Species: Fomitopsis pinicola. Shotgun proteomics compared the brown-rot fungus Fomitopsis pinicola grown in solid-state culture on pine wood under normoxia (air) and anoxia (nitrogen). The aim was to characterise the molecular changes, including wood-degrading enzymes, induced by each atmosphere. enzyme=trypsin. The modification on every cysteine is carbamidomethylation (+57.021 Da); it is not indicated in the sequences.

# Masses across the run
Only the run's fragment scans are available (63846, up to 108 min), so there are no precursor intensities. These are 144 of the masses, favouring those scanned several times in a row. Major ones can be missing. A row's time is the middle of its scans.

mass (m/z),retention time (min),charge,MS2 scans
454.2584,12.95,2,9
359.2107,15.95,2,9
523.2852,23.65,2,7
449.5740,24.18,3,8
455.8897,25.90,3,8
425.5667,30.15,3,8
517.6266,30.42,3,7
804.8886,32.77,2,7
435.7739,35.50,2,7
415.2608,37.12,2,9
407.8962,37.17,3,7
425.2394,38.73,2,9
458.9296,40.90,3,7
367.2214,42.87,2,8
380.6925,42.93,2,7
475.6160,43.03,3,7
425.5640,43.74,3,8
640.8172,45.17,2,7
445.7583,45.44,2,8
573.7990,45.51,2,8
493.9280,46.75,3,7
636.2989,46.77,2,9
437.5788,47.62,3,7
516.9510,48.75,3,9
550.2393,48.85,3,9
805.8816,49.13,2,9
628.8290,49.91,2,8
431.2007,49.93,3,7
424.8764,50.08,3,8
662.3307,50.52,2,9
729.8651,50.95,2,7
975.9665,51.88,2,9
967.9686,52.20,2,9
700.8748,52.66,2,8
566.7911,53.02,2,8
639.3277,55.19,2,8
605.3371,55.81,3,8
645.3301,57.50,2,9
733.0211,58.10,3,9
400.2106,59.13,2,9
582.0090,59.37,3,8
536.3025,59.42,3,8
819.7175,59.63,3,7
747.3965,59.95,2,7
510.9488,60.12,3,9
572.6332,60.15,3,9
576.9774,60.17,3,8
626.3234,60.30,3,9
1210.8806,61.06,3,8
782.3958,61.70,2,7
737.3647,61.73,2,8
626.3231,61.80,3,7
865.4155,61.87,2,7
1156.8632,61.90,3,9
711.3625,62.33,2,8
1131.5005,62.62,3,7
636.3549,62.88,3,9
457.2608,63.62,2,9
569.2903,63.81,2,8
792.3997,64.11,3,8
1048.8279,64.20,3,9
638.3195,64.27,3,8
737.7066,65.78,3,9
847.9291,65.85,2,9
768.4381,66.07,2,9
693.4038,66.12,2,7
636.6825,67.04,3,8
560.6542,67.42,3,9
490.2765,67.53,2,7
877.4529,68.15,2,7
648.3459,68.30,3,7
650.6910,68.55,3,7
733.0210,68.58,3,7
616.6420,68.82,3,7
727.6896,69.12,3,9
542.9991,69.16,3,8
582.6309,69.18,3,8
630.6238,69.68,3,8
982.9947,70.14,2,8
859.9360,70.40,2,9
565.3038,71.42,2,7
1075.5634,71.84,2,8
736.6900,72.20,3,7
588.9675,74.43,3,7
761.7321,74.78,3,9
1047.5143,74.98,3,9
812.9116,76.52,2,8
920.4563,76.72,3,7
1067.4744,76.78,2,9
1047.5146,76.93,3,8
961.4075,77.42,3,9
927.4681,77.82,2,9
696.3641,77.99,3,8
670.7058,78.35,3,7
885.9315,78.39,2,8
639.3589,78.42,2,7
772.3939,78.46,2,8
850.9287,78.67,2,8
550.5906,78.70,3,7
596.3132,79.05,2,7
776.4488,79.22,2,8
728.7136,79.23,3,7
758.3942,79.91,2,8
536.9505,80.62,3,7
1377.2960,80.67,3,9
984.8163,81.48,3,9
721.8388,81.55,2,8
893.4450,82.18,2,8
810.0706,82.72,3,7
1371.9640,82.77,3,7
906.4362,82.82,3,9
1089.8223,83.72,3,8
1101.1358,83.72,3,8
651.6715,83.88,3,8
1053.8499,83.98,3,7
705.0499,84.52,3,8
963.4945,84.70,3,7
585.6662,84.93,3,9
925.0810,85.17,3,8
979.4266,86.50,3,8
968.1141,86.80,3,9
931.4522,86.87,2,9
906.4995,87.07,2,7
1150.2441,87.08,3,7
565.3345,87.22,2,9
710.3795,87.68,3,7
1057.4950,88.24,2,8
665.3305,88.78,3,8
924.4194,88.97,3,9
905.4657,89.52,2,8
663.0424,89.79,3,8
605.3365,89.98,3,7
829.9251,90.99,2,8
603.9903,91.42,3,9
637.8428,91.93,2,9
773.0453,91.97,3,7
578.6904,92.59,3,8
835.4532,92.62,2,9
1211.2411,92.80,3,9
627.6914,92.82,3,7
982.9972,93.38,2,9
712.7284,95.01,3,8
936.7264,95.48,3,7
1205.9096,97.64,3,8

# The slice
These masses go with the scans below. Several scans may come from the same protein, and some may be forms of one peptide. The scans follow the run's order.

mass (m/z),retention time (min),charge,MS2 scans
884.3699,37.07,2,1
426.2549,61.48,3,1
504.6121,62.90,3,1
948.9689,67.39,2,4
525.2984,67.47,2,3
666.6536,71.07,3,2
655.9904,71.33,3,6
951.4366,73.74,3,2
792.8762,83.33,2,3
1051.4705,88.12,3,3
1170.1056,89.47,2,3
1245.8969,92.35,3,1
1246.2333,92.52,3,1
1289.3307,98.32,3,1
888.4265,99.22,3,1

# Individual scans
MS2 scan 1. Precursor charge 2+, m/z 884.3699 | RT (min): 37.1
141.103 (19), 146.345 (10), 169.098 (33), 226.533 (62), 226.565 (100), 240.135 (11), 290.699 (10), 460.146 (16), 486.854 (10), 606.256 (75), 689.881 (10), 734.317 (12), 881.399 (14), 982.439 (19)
Peak assignments: y5 = 606.256; y6 = 734.317; y7 = 881.399; y8 = 982.439; b2 = 169.098; b3 = 240.135; a2 = 141.103
Proposed peptide: PAAGCDDVTFQPCSDK, 0.90

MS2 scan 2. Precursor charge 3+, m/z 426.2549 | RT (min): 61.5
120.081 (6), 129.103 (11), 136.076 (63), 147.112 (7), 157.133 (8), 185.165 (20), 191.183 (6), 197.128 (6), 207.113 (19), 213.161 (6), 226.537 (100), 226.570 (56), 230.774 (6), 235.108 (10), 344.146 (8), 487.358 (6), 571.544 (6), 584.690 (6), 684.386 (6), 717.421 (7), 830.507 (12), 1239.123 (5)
Peak assignments: y1 = 147.112; y4 = 487.358; y6 = 717.421; y7 = 830.507; b2 = 235.108; y1-18 = 129.103; a2 = 207.113; int LDD = 344.146; immonium Y = 136.076
Proposed peptide: YALVLDDLKVK, 0.99

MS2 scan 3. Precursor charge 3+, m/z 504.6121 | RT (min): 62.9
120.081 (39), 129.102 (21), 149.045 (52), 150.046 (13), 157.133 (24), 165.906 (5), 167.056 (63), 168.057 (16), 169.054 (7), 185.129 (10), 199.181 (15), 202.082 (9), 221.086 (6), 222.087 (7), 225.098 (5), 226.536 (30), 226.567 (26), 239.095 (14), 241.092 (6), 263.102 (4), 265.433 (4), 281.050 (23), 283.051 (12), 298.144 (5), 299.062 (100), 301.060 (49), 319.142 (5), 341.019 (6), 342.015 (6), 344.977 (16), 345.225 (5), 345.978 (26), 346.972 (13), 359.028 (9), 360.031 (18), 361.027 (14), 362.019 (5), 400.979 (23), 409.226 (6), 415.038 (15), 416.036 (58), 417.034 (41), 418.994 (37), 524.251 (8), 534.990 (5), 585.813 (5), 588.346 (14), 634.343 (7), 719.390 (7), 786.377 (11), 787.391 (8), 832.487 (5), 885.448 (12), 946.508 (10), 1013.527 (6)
Peak assignments: y3 = 409.226; y4 = 524.251; y6 = 786.377; y7 = 885.448; y8 = 1013.527; b2 = 185.129; a2 = 157.133; immonium F = 120.081
Proposed peptide: ALSNLKVYVDSFR, 0.90

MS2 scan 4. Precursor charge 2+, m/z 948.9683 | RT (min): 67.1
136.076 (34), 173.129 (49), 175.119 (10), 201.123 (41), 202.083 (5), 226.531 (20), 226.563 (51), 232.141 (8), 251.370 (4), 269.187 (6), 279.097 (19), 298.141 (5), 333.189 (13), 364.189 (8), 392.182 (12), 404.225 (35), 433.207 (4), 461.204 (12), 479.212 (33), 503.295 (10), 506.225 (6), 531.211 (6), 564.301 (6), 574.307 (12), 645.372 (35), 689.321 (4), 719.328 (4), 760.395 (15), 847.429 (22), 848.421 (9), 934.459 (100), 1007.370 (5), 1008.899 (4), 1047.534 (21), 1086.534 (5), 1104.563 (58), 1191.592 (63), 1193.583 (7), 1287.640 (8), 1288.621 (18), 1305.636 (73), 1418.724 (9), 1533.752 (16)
Peak assignments: y1 = 175.119; y2 = 232.141; y3 = 333.189; y4 = 404.225; y5 = 503.295; y7 = 645.372; y8 = 760.395; y9 = 847.429; y10 = 934.459; y11 = 1047.534; y12 = 1104.563; y13 = 1191.592; y14 = 1305.636; y15 = 1418.724; y16 = 1533.752; b2 = 201.123; b3 = 364.189; b4 = 479.212; y14-18 = 1287.640; y14-17 = 1288.621; b4-18 = 461.204; b6-17 = 689.321; a2 = 173.129; int NS = 202.083; int YD = 279.097; int IYD = 392.182; int YDLN = 506.225; immonium Y = 136.076
Proposed peptide: SIYDLNSGISSDAAVATGR, 0.99

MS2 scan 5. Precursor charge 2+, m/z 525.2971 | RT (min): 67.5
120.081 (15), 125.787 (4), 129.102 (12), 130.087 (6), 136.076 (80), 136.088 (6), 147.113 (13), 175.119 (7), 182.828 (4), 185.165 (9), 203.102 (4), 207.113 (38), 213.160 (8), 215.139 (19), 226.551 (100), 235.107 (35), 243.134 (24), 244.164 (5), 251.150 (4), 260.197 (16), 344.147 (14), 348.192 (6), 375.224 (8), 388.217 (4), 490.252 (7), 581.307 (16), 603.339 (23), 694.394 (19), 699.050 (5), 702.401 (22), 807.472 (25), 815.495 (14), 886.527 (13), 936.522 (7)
Against scan 2, this peptide measures about 227.16 Da lighter. Recurring here: scan 2's b2 and y1. Shifted by that mass: that scan's y4 to 260.197 (y2 here), y6 to 490.252 (y4 here), y7 to 603.339 (y5 here).
Peak assignments: y1 = 147.113; y2 = 260.197; y3 = 375.224; y4 = 490.252; y5 = 603.339; y6 = 702.401; y7 = 815.495; y8 = 886.527; b2 = 235.107; b3 = 348.192; y1-18 = 129.102; y1-17 = 130.087; a2 = 207.113; int LV-28 = 185.165; int LV = 213.160; int LDD = 344.147; immonium Y = 136.076
Proposed peptide: YALVLDDLK, 0.99
Apparently also in the isolation window: IELLSATFR (2+, m/z 525.30): y1 = 175.119; b2 = 243.134; y5 = 581.307; y6 = 694.394; y7 = 807.472; y8 = 936.522

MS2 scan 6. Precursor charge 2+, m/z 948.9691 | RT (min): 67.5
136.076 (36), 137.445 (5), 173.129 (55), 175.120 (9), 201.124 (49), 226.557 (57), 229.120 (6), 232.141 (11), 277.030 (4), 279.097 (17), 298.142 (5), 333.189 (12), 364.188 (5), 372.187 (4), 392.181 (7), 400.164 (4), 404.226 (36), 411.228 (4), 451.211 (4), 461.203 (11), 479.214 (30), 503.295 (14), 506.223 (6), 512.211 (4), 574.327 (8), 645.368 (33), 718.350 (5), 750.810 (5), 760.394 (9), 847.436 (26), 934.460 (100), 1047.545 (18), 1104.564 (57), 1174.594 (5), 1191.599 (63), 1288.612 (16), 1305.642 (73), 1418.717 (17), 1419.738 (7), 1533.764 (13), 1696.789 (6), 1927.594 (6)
Same precursor as scan 4 and at about the same time. The peaks in common include scan 4's y9, y10, y11, y12, y13, y14, y15 and y16.
Peak assignments: y1 = 175.120; y2 = 232.141; y3 = 333.189; y4 = 404.226; y5 = 503.295; y6 = 574.327; y7 = 645.368; y8 = 760.394; y9 = 847.436; y10 = 934.460; y11 = 1047.545; y12 = 1104.564; y13 = 1191.599; y14 = 1305.642; y15 = 1418.717; y16 = 1533.764; b2 = 201.124; b3 = 364.188; b4 = 479.214; y14-17 = 1288.612; b4-18 = 461.203; a2 = 173.129; int DL = 229.120; int YD = 279.097; int LNSG = 372.187; int IYD = 392.181; int YDLN = 506.223; immonium Y = 136.076
Proposed peptide: SIYDLNSGISSDAAVATGR, 0.99

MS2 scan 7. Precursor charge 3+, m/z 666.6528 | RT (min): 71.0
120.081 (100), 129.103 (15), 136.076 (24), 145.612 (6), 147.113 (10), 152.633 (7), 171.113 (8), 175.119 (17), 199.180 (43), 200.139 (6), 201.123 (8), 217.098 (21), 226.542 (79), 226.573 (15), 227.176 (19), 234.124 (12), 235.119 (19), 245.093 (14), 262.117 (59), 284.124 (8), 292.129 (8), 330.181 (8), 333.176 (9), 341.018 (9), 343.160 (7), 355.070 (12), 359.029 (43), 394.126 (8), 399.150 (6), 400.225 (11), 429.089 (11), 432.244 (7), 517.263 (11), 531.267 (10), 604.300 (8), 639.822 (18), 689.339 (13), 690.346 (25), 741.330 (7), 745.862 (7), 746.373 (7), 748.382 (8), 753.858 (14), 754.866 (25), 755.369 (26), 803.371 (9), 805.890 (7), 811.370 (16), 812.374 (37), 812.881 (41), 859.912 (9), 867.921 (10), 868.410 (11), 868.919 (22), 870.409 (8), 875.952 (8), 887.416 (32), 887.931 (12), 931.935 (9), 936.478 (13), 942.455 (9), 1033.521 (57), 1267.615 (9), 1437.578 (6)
Peak assignments: y1 = 175.119; y3 = 400.225; y10^2 = 604.300; y11^2 = 639.822; y12^2 = 690.346; y13^2 = 754.866; y14^2 = 812.374; y15^2 = 868.919; b2 = 262.117; y8-17 = 942.455; y13-18^2 = 745.862; y14-18^2 = 803.371; y15-18^2 = 859.912; b2-17 = 245.093; a2 = 234.124; int NID = 343.160; immonium F = 120.081; y13^2 isotope = 755.369; y14^2 isotope = 812.881
Proposed peptide: FNIDETAFTGAW[Dioxidation]GRPQR, 0.80

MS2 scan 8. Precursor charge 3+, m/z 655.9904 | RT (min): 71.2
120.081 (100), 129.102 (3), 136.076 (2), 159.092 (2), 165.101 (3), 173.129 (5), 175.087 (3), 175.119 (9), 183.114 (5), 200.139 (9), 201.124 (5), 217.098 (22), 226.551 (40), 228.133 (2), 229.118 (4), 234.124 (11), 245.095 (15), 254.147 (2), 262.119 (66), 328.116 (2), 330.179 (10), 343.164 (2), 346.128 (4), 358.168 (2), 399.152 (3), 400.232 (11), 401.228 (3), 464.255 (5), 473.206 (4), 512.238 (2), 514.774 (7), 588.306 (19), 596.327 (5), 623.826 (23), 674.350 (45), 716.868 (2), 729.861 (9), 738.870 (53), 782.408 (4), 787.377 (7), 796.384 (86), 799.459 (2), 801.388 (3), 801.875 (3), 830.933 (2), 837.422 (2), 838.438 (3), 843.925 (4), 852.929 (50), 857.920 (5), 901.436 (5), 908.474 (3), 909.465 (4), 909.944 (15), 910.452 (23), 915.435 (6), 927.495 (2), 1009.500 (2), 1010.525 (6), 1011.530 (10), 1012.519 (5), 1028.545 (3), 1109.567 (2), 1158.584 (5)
Peak assignments: y1 = 175.119; y3 = 400.232; y8 = 927.495; y8^2 = 464.255; y9 = 1028.545; y9^2 = 514.774; y10^2 = 588.306; y11^2 = 623.826; y12^2 = 674.350; y13^2 = 738.870; y14^2 = 796.384; y15^2 = 852.929; y16^2 = 909.944; b2 = 262.119; y5-17 = 596.327; y6-17 = 782.408; y9-18 = 1010.525; y10-17 = 1158.584; y13-18^2 = 729.861; y14-18^2 = 787.377; y15-18^2 = 843.925; y16-17^2 = 901.436; b2-17 = 245.095; b4-17 = 473.206; a2 = 234.124; int NI-28 = 200.139; int ID-28 = 201.124; int NI = 228.133; int ID = 229.118; int NID = 343.164; immonium F = 120.081; immonium W = 159.092; y16^2 isotope = 910.452
Proposed peptide: FNIDETAFTGAWGRPQR, 0.99

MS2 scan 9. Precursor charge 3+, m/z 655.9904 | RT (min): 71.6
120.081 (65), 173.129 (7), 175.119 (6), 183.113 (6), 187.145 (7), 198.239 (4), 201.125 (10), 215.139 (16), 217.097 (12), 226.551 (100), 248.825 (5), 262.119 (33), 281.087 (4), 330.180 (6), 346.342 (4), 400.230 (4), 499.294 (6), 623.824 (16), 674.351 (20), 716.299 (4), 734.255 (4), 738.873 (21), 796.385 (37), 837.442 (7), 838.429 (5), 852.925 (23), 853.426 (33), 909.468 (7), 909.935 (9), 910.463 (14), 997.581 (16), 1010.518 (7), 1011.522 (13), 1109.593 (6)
The same precursor as scan 8 and at about the same time. Recurring here: scan 8's b2, y1, y3, y11^2, y12^2, y13^2, y14^2 and y15^2.
Peak assignments: y1 = 175.119; y3 = 400.230; y11^2 = 623.824; y12^2 = 674.351; y13^2 = 738.873; y14^2 = 796.385; y15^2 = 852.925; b2 = 262.119; y8-17 = 910.463; y9-18 = 1010.518; y9-17 = 1011.522; immonium F = 120.081; y15^2 isotope = 853.426
Proposed peptide: FNIDETAFTGAWGRPQR, 0.99

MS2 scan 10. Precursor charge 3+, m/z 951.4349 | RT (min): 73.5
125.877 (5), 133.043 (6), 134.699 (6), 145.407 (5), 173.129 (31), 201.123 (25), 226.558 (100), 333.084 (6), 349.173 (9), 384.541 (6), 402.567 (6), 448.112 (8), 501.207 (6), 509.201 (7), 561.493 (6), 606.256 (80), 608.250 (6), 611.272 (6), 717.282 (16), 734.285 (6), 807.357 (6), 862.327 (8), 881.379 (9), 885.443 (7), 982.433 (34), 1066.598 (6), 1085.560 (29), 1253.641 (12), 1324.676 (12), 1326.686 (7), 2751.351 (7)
Relative to scan 1, the neutral mass is about 1084.56 Da heavier. The peaks in common include scan 1's y5, y7 and y8. Shifted by that mass: that scan's b2 to 1253.641 (b12 here), b3 to 1324.676 (b13 here).
Peak assignments: y3 = 349.173; y4 = 509.201; y5 = 606.256; y7 = 881.379; y8 = 982.433; b2 = 201.123; b10 = 1085.560; b12 = 1253.641; b13 = 1324.676; y6-17 = 717.282; a2 = 173.129; int GCD = 333.084; int GCDD = 448.112; int HTFD = 501.207; immonium C(cam) = 133.043
Proposed peptide: TVLASIHTFDPAAGCDDVTFQPCSDK, 0.90

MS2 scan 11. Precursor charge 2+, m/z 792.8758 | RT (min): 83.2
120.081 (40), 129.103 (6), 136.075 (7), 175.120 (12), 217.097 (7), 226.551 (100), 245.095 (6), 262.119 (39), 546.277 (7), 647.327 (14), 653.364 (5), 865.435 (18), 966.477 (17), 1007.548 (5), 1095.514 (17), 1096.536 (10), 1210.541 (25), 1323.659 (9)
Against scan 8, this peptide measures about 381.21 Da lighter. Recurring here: that scan's b2 and y1. Moved by the same mass: scan 8's y8 to 546.277 (y5 here), y9 to 647.327 (y6 here).
Peak assignments: y1 = 175.120; y5 = 546.277; y6 = 647.327; y8 = 865.435; y9 = 966.477; y10 = 1095.514; y11 = 1210.541; y12 = 1323.659; b2 = 262.119; b2-17 = 245.095; immonium F = 120.081
Proposed peptide: FNIDETAFTGAWGR, 0.99

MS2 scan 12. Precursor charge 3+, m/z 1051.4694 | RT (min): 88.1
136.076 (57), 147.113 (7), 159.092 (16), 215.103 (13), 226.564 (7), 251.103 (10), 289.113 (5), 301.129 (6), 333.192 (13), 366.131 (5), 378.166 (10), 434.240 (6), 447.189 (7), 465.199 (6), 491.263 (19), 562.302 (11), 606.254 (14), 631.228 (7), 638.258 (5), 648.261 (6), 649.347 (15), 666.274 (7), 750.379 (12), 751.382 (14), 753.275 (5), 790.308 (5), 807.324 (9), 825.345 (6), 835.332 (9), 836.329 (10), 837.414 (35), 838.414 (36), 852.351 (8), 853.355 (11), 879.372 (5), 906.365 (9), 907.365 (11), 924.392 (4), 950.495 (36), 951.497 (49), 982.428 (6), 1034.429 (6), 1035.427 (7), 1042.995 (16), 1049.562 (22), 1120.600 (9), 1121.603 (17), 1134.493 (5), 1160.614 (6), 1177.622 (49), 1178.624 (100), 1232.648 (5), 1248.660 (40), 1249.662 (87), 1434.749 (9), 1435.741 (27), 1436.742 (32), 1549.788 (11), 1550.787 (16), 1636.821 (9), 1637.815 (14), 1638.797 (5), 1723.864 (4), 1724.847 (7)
Peak assignments: y1 = 147.113; y5 = 606.254; y8 = 982.428; y20^2 = 1134.493
Proposed peptide: DANTVLASIHTFDPAAGCDDVTFQPCSDK, 0.60

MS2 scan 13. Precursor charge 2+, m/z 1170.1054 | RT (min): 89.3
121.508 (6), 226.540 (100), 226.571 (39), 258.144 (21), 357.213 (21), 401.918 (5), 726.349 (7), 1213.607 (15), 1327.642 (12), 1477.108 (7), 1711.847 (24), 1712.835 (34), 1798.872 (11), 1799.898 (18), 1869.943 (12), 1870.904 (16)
Peak assignments: y5 = 726.349; y9 = 1213.607; y10 = 1327.642; y14 = 1711.847; y15 = 1798.872; b3 = 258.144; b4 = 357.213
Proposed peptide: SGIVIASPSTVNPNYLYTWTR, 0.90

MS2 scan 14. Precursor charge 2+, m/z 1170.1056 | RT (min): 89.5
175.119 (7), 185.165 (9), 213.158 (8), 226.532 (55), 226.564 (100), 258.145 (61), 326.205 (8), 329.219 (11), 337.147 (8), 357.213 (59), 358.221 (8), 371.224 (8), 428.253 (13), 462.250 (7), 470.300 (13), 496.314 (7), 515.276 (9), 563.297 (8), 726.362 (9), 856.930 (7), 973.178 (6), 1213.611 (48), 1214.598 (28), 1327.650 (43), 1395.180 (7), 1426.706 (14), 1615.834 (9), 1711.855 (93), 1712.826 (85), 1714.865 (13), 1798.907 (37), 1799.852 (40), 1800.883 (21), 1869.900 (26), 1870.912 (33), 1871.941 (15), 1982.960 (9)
Same precursor as scan 13 and at about the same time. Recurring here: that scan's b3, b4, y5, y9, y10, y14 and y15.
Peak assignments: y1 = 175.119; y3 = 462.250; y4 = 563.297; y5 = 726.362; y9 = 1213.611; y10 = 1327.650; y11 = 1426.706; y14 = 1711.855; y15 = 1798.907; y16 = 1869.900; y17 = 1982.960; b3 = 258.145; b4 = 357.213; b5 = 470.300; a4 = 329.219; y16 isotope = 1870.912
Proposed peptide: SGIVIASPSTVNPNYLYTWTR, 0.99

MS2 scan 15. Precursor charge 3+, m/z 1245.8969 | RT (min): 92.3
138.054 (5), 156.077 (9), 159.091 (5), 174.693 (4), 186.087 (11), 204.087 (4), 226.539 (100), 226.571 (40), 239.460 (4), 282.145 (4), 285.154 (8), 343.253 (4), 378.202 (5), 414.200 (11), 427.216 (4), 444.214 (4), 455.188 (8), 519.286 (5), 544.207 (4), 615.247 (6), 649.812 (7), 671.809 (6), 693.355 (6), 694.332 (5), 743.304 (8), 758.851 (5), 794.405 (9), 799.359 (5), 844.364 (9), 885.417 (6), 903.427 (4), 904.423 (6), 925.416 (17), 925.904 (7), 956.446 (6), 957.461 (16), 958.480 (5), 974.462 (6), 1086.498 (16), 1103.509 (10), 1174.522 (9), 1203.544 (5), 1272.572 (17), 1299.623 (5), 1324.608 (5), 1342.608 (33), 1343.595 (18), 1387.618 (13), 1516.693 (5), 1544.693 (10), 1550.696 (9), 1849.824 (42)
Peak assignments: y1 = 156.077; y4 = 544.207; y5 = 615.247; y6 = 743.304; y7 = 844.364; y11 = 1174.522; y13 = 1342.608; y13^2 = 671.809; y15 = 1544.693; b3 = 378.202; y8-18 = 925.416; y13-18 = 1324.608; y17-17^2 = 885.417; int PNNE = 455.188; immonium W = 159.091
Proposed peptide: YITINDGTVTWEDDPNNEITTPASGSVTQADSWH as its M+1 isotope, 0.90

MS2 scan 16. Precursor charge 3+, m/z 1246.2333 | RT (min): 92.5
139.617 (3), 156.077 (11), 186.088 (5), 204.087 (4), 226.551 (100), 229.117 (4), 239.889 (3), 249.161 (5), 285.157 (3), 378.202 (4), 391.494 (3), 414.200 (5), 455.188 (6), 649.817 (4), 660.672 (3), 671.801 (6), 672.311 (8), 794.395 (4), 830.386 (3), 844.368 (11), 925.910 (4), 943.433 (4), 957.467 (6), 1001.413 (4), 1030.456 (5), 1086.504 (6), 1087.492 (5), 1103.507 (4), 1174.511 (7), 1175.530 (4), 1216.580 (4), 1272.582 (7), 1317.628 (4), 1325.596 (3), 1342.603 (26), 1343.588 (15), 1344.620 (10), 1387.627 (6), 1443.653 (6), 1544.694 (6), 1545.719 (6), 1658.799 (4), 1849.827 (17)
Peak assignments: y1 = 156.077; y7 = 844.368; y8 = 943.433; y9 = 1030.456; y10 = 1087.492; y11 = 1174.511; y13 = 1342.603; y13^2 = 671.801; y14 = 1443.653; y15 = 1544.694; b3 = 378.202; y13-17 = 1325.596; a2 = 249.161; int PNNE = 455.188
Proposed peptide: YITINDGTVTWEDDPNNEITTPASGSVTQADSWH as its M+2 isotope, 0.90

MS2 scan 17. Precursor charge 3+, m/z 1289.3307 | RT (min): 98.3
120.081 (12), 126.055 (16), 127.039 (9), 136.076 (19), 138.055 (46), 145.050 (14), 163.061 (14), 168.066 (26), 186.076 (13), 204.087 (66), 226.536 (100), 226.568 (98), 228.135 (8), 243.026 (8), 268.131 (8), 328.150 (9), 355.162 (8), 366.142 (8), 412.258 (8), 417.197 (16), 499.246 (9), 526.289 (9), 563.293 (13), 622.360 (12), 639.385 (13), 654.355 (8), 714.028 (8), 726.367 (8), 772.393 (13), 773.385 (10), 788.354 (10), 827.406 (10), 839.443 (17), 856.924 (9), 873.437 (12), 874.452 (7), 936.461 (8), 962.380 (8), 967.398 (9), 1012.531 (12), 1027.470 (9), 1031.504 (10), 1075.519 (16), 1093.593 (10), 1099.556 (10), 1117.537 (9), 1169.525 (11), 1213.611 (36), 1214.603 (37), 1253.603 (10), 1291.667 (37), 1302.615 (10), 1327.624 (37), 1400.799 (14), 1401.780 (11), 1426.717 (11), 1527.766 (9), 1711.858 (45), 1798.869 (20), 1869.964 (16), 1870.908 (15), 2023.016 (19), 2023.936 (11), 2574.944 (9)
Compared with scan 14, this peptide measures about 1526.77 Da heavier. Recurring here: that scan's y4, y5, y9, y10, y11, y14 and y15.
Peak assignments: y4 = 563.293; y5 = 726.367; y6 = 839.443; y9 = 1213.611; y10 = 1327.624; y11 = 1426.717; y14 = 1711.858; y15 = 1798.869; b3 = 228.135; b5 = 412.258; b6 = 526.289; b7 = 639.385; b18 = 1527.766; y5-17^2 = 355.162; b7-17 = 622.360; b13-18 = 1093.593; immonium Y = 136.076
Proposed peptide: AGVLANIGSAGSLSSGANSGIVIASPSTVNPNYLYTWTR, 0.90

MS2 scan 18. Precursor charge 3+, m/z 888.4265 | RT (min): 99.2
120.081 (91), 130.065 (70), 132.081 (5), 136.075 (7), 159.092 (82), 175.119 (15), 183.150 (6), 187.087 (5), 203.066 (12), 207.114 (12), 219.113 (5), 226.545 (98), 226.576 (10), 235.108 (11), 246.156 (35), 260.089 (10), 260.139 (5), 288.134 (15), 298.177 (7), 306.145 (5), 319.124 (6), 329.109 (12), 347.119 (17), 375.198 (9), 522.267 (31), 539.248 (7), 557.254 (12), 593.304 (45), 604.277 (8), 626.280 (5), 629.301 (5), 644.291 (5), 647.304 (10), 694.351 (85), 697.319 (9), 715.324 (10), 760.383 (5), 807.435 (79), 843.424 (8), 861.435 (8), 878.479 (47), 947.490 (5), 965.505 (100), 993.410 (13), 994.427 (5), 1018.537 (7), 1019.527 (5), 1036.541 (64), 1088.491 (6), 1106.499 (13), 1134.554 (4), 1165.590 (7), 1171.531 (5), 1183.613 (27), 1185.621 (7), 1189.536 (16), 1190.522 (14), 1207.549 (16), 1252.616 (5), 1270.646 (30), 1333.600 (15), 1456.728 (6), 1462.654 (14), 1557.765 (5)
Peak assignments: y1 = 175.119; y2 = 246.156; y3 = 375.198; y4 = 522.267; y5 = 593.304; y6 = 694.351; y7 = 807.435; y8 = 878.479; y9 = 965.505; y10 = 1036.541; y11 = 1183.613; y12 = 1270.646; y13 = 1456.728; y14 = 1557.765; b2 = 203.066; b3 = 260.089; b4 = 347.119; b6 = 557.254; b7 = 644.291; b8 = 715.324; b10 = 993.410; b11 = 1106.499; b12 = 1207.549; y9-18 = 947.490; y10-18 = 1018.537; y10-17 = 1019.527; y11-18 = 1165.590; b4-18 = 329.109; b6-18 = 539.248; b7-18 = 626.280; b8-18 = 697.319; b11-18 = 1088.491; b12-18 = 1189.536; b14-18 = 1462.654; a4 = 319.124; int AY-28 = 207.114; int FA = 219.113; int AY = 235.108; int TW-28 = 260.139; int TW = 288.134; int SPL = 298.177; int SFA = 306.145; int PLSAYD = 647.304; immonium F = 120.081; immonium Y = 136.075; immonium W = 159.092
Proposed peptide: SDGSPLSAYDLTWSFASALTAFEAR, 0.99

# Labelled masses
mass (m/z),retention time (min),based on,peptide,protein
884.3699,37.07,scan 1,PAAGCDDVTFQPCSDK,Glucoamylase (S8DWK5)
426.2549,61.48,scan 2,YALVLDDLKVK,Putative peroxiredoxin (S8DNX1)
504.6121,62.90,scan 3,ALSNLKVYVDSFR,Glucoamylase (S8DWK5)
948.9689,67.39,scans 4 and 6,SIYDLNSGISSDAAVATGR,Glucoamylase (S8DWK5)
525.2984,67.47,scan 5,YALVLDDLK,Putative peroxiredoxin (S8DNX1)
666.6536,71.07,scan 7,FNIDETAFTGAW[Dioxidation]GRPQR (uncertain),"Glucoamylase (S8DWK5), if the peptide is right"
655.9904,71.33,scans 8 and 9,FNIDETAFTGAWGRPQR,Glucoamylase (S8DWK5)
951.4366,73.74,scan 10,TVLASIHTFDPAAGCDDVTFQPCSDK,Glucoamylase (S8DWK5)
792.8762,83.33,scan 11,FNIDETAFTGAWGR,Glucoamylase (S8DWK5)
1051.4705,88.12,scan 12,DANTVLASIHTFDPAAGCDDVTFQPCSDK (uncertain),"Glucoamylase (S8DWK5), if the peptide is right"
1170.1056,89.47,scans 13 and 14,SGIVIASPSTVNPNYLYTWTR,Glucoamylase (S8DWK5)
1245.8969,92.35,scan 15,YITINDGTVTWEDDPNNEITTPASGSVTQADSWH as its M+1 isotope,Glucoamylase (S8DWK5)
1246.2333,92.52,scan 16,YITINDGTVTWEDDPNNEITTPASGSVTQADSWH as its M+2 isotope,Glucoamylase (S8DWK5)
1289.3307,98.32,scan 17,AGVLANIGSAGSLSSGANSGIVIASPSTVNPNYLYTWTR,Glucoamylase (S8DWK5)
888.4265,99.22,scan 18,SDGSPLSAYDLTWSFASALTAFEAR,Glucoamylase (S8DWK5)

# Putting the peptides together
- Scans 1, 3, 4, 6, 8, 9, 10, 11, 13, 14, 15, 16, 17 and 18: 10 peptides of Glucoamylase (FOMPIDRAFT_154119, S8DWK5, Fomitopsis schrenkii). These scans cover residues 34-72, 127-143, 270-327, 427-451 and 537-570 of its 570 residues. Scans 7 and 12 may belong here too.
- Scans 2 and 5: 2 peptides of Putative peroxiredoxin (FOMPIDRAFT_1169842, S8DNX1, Fomitopsis schrenkii). These scans cover residues 139-149 of its 171 residues.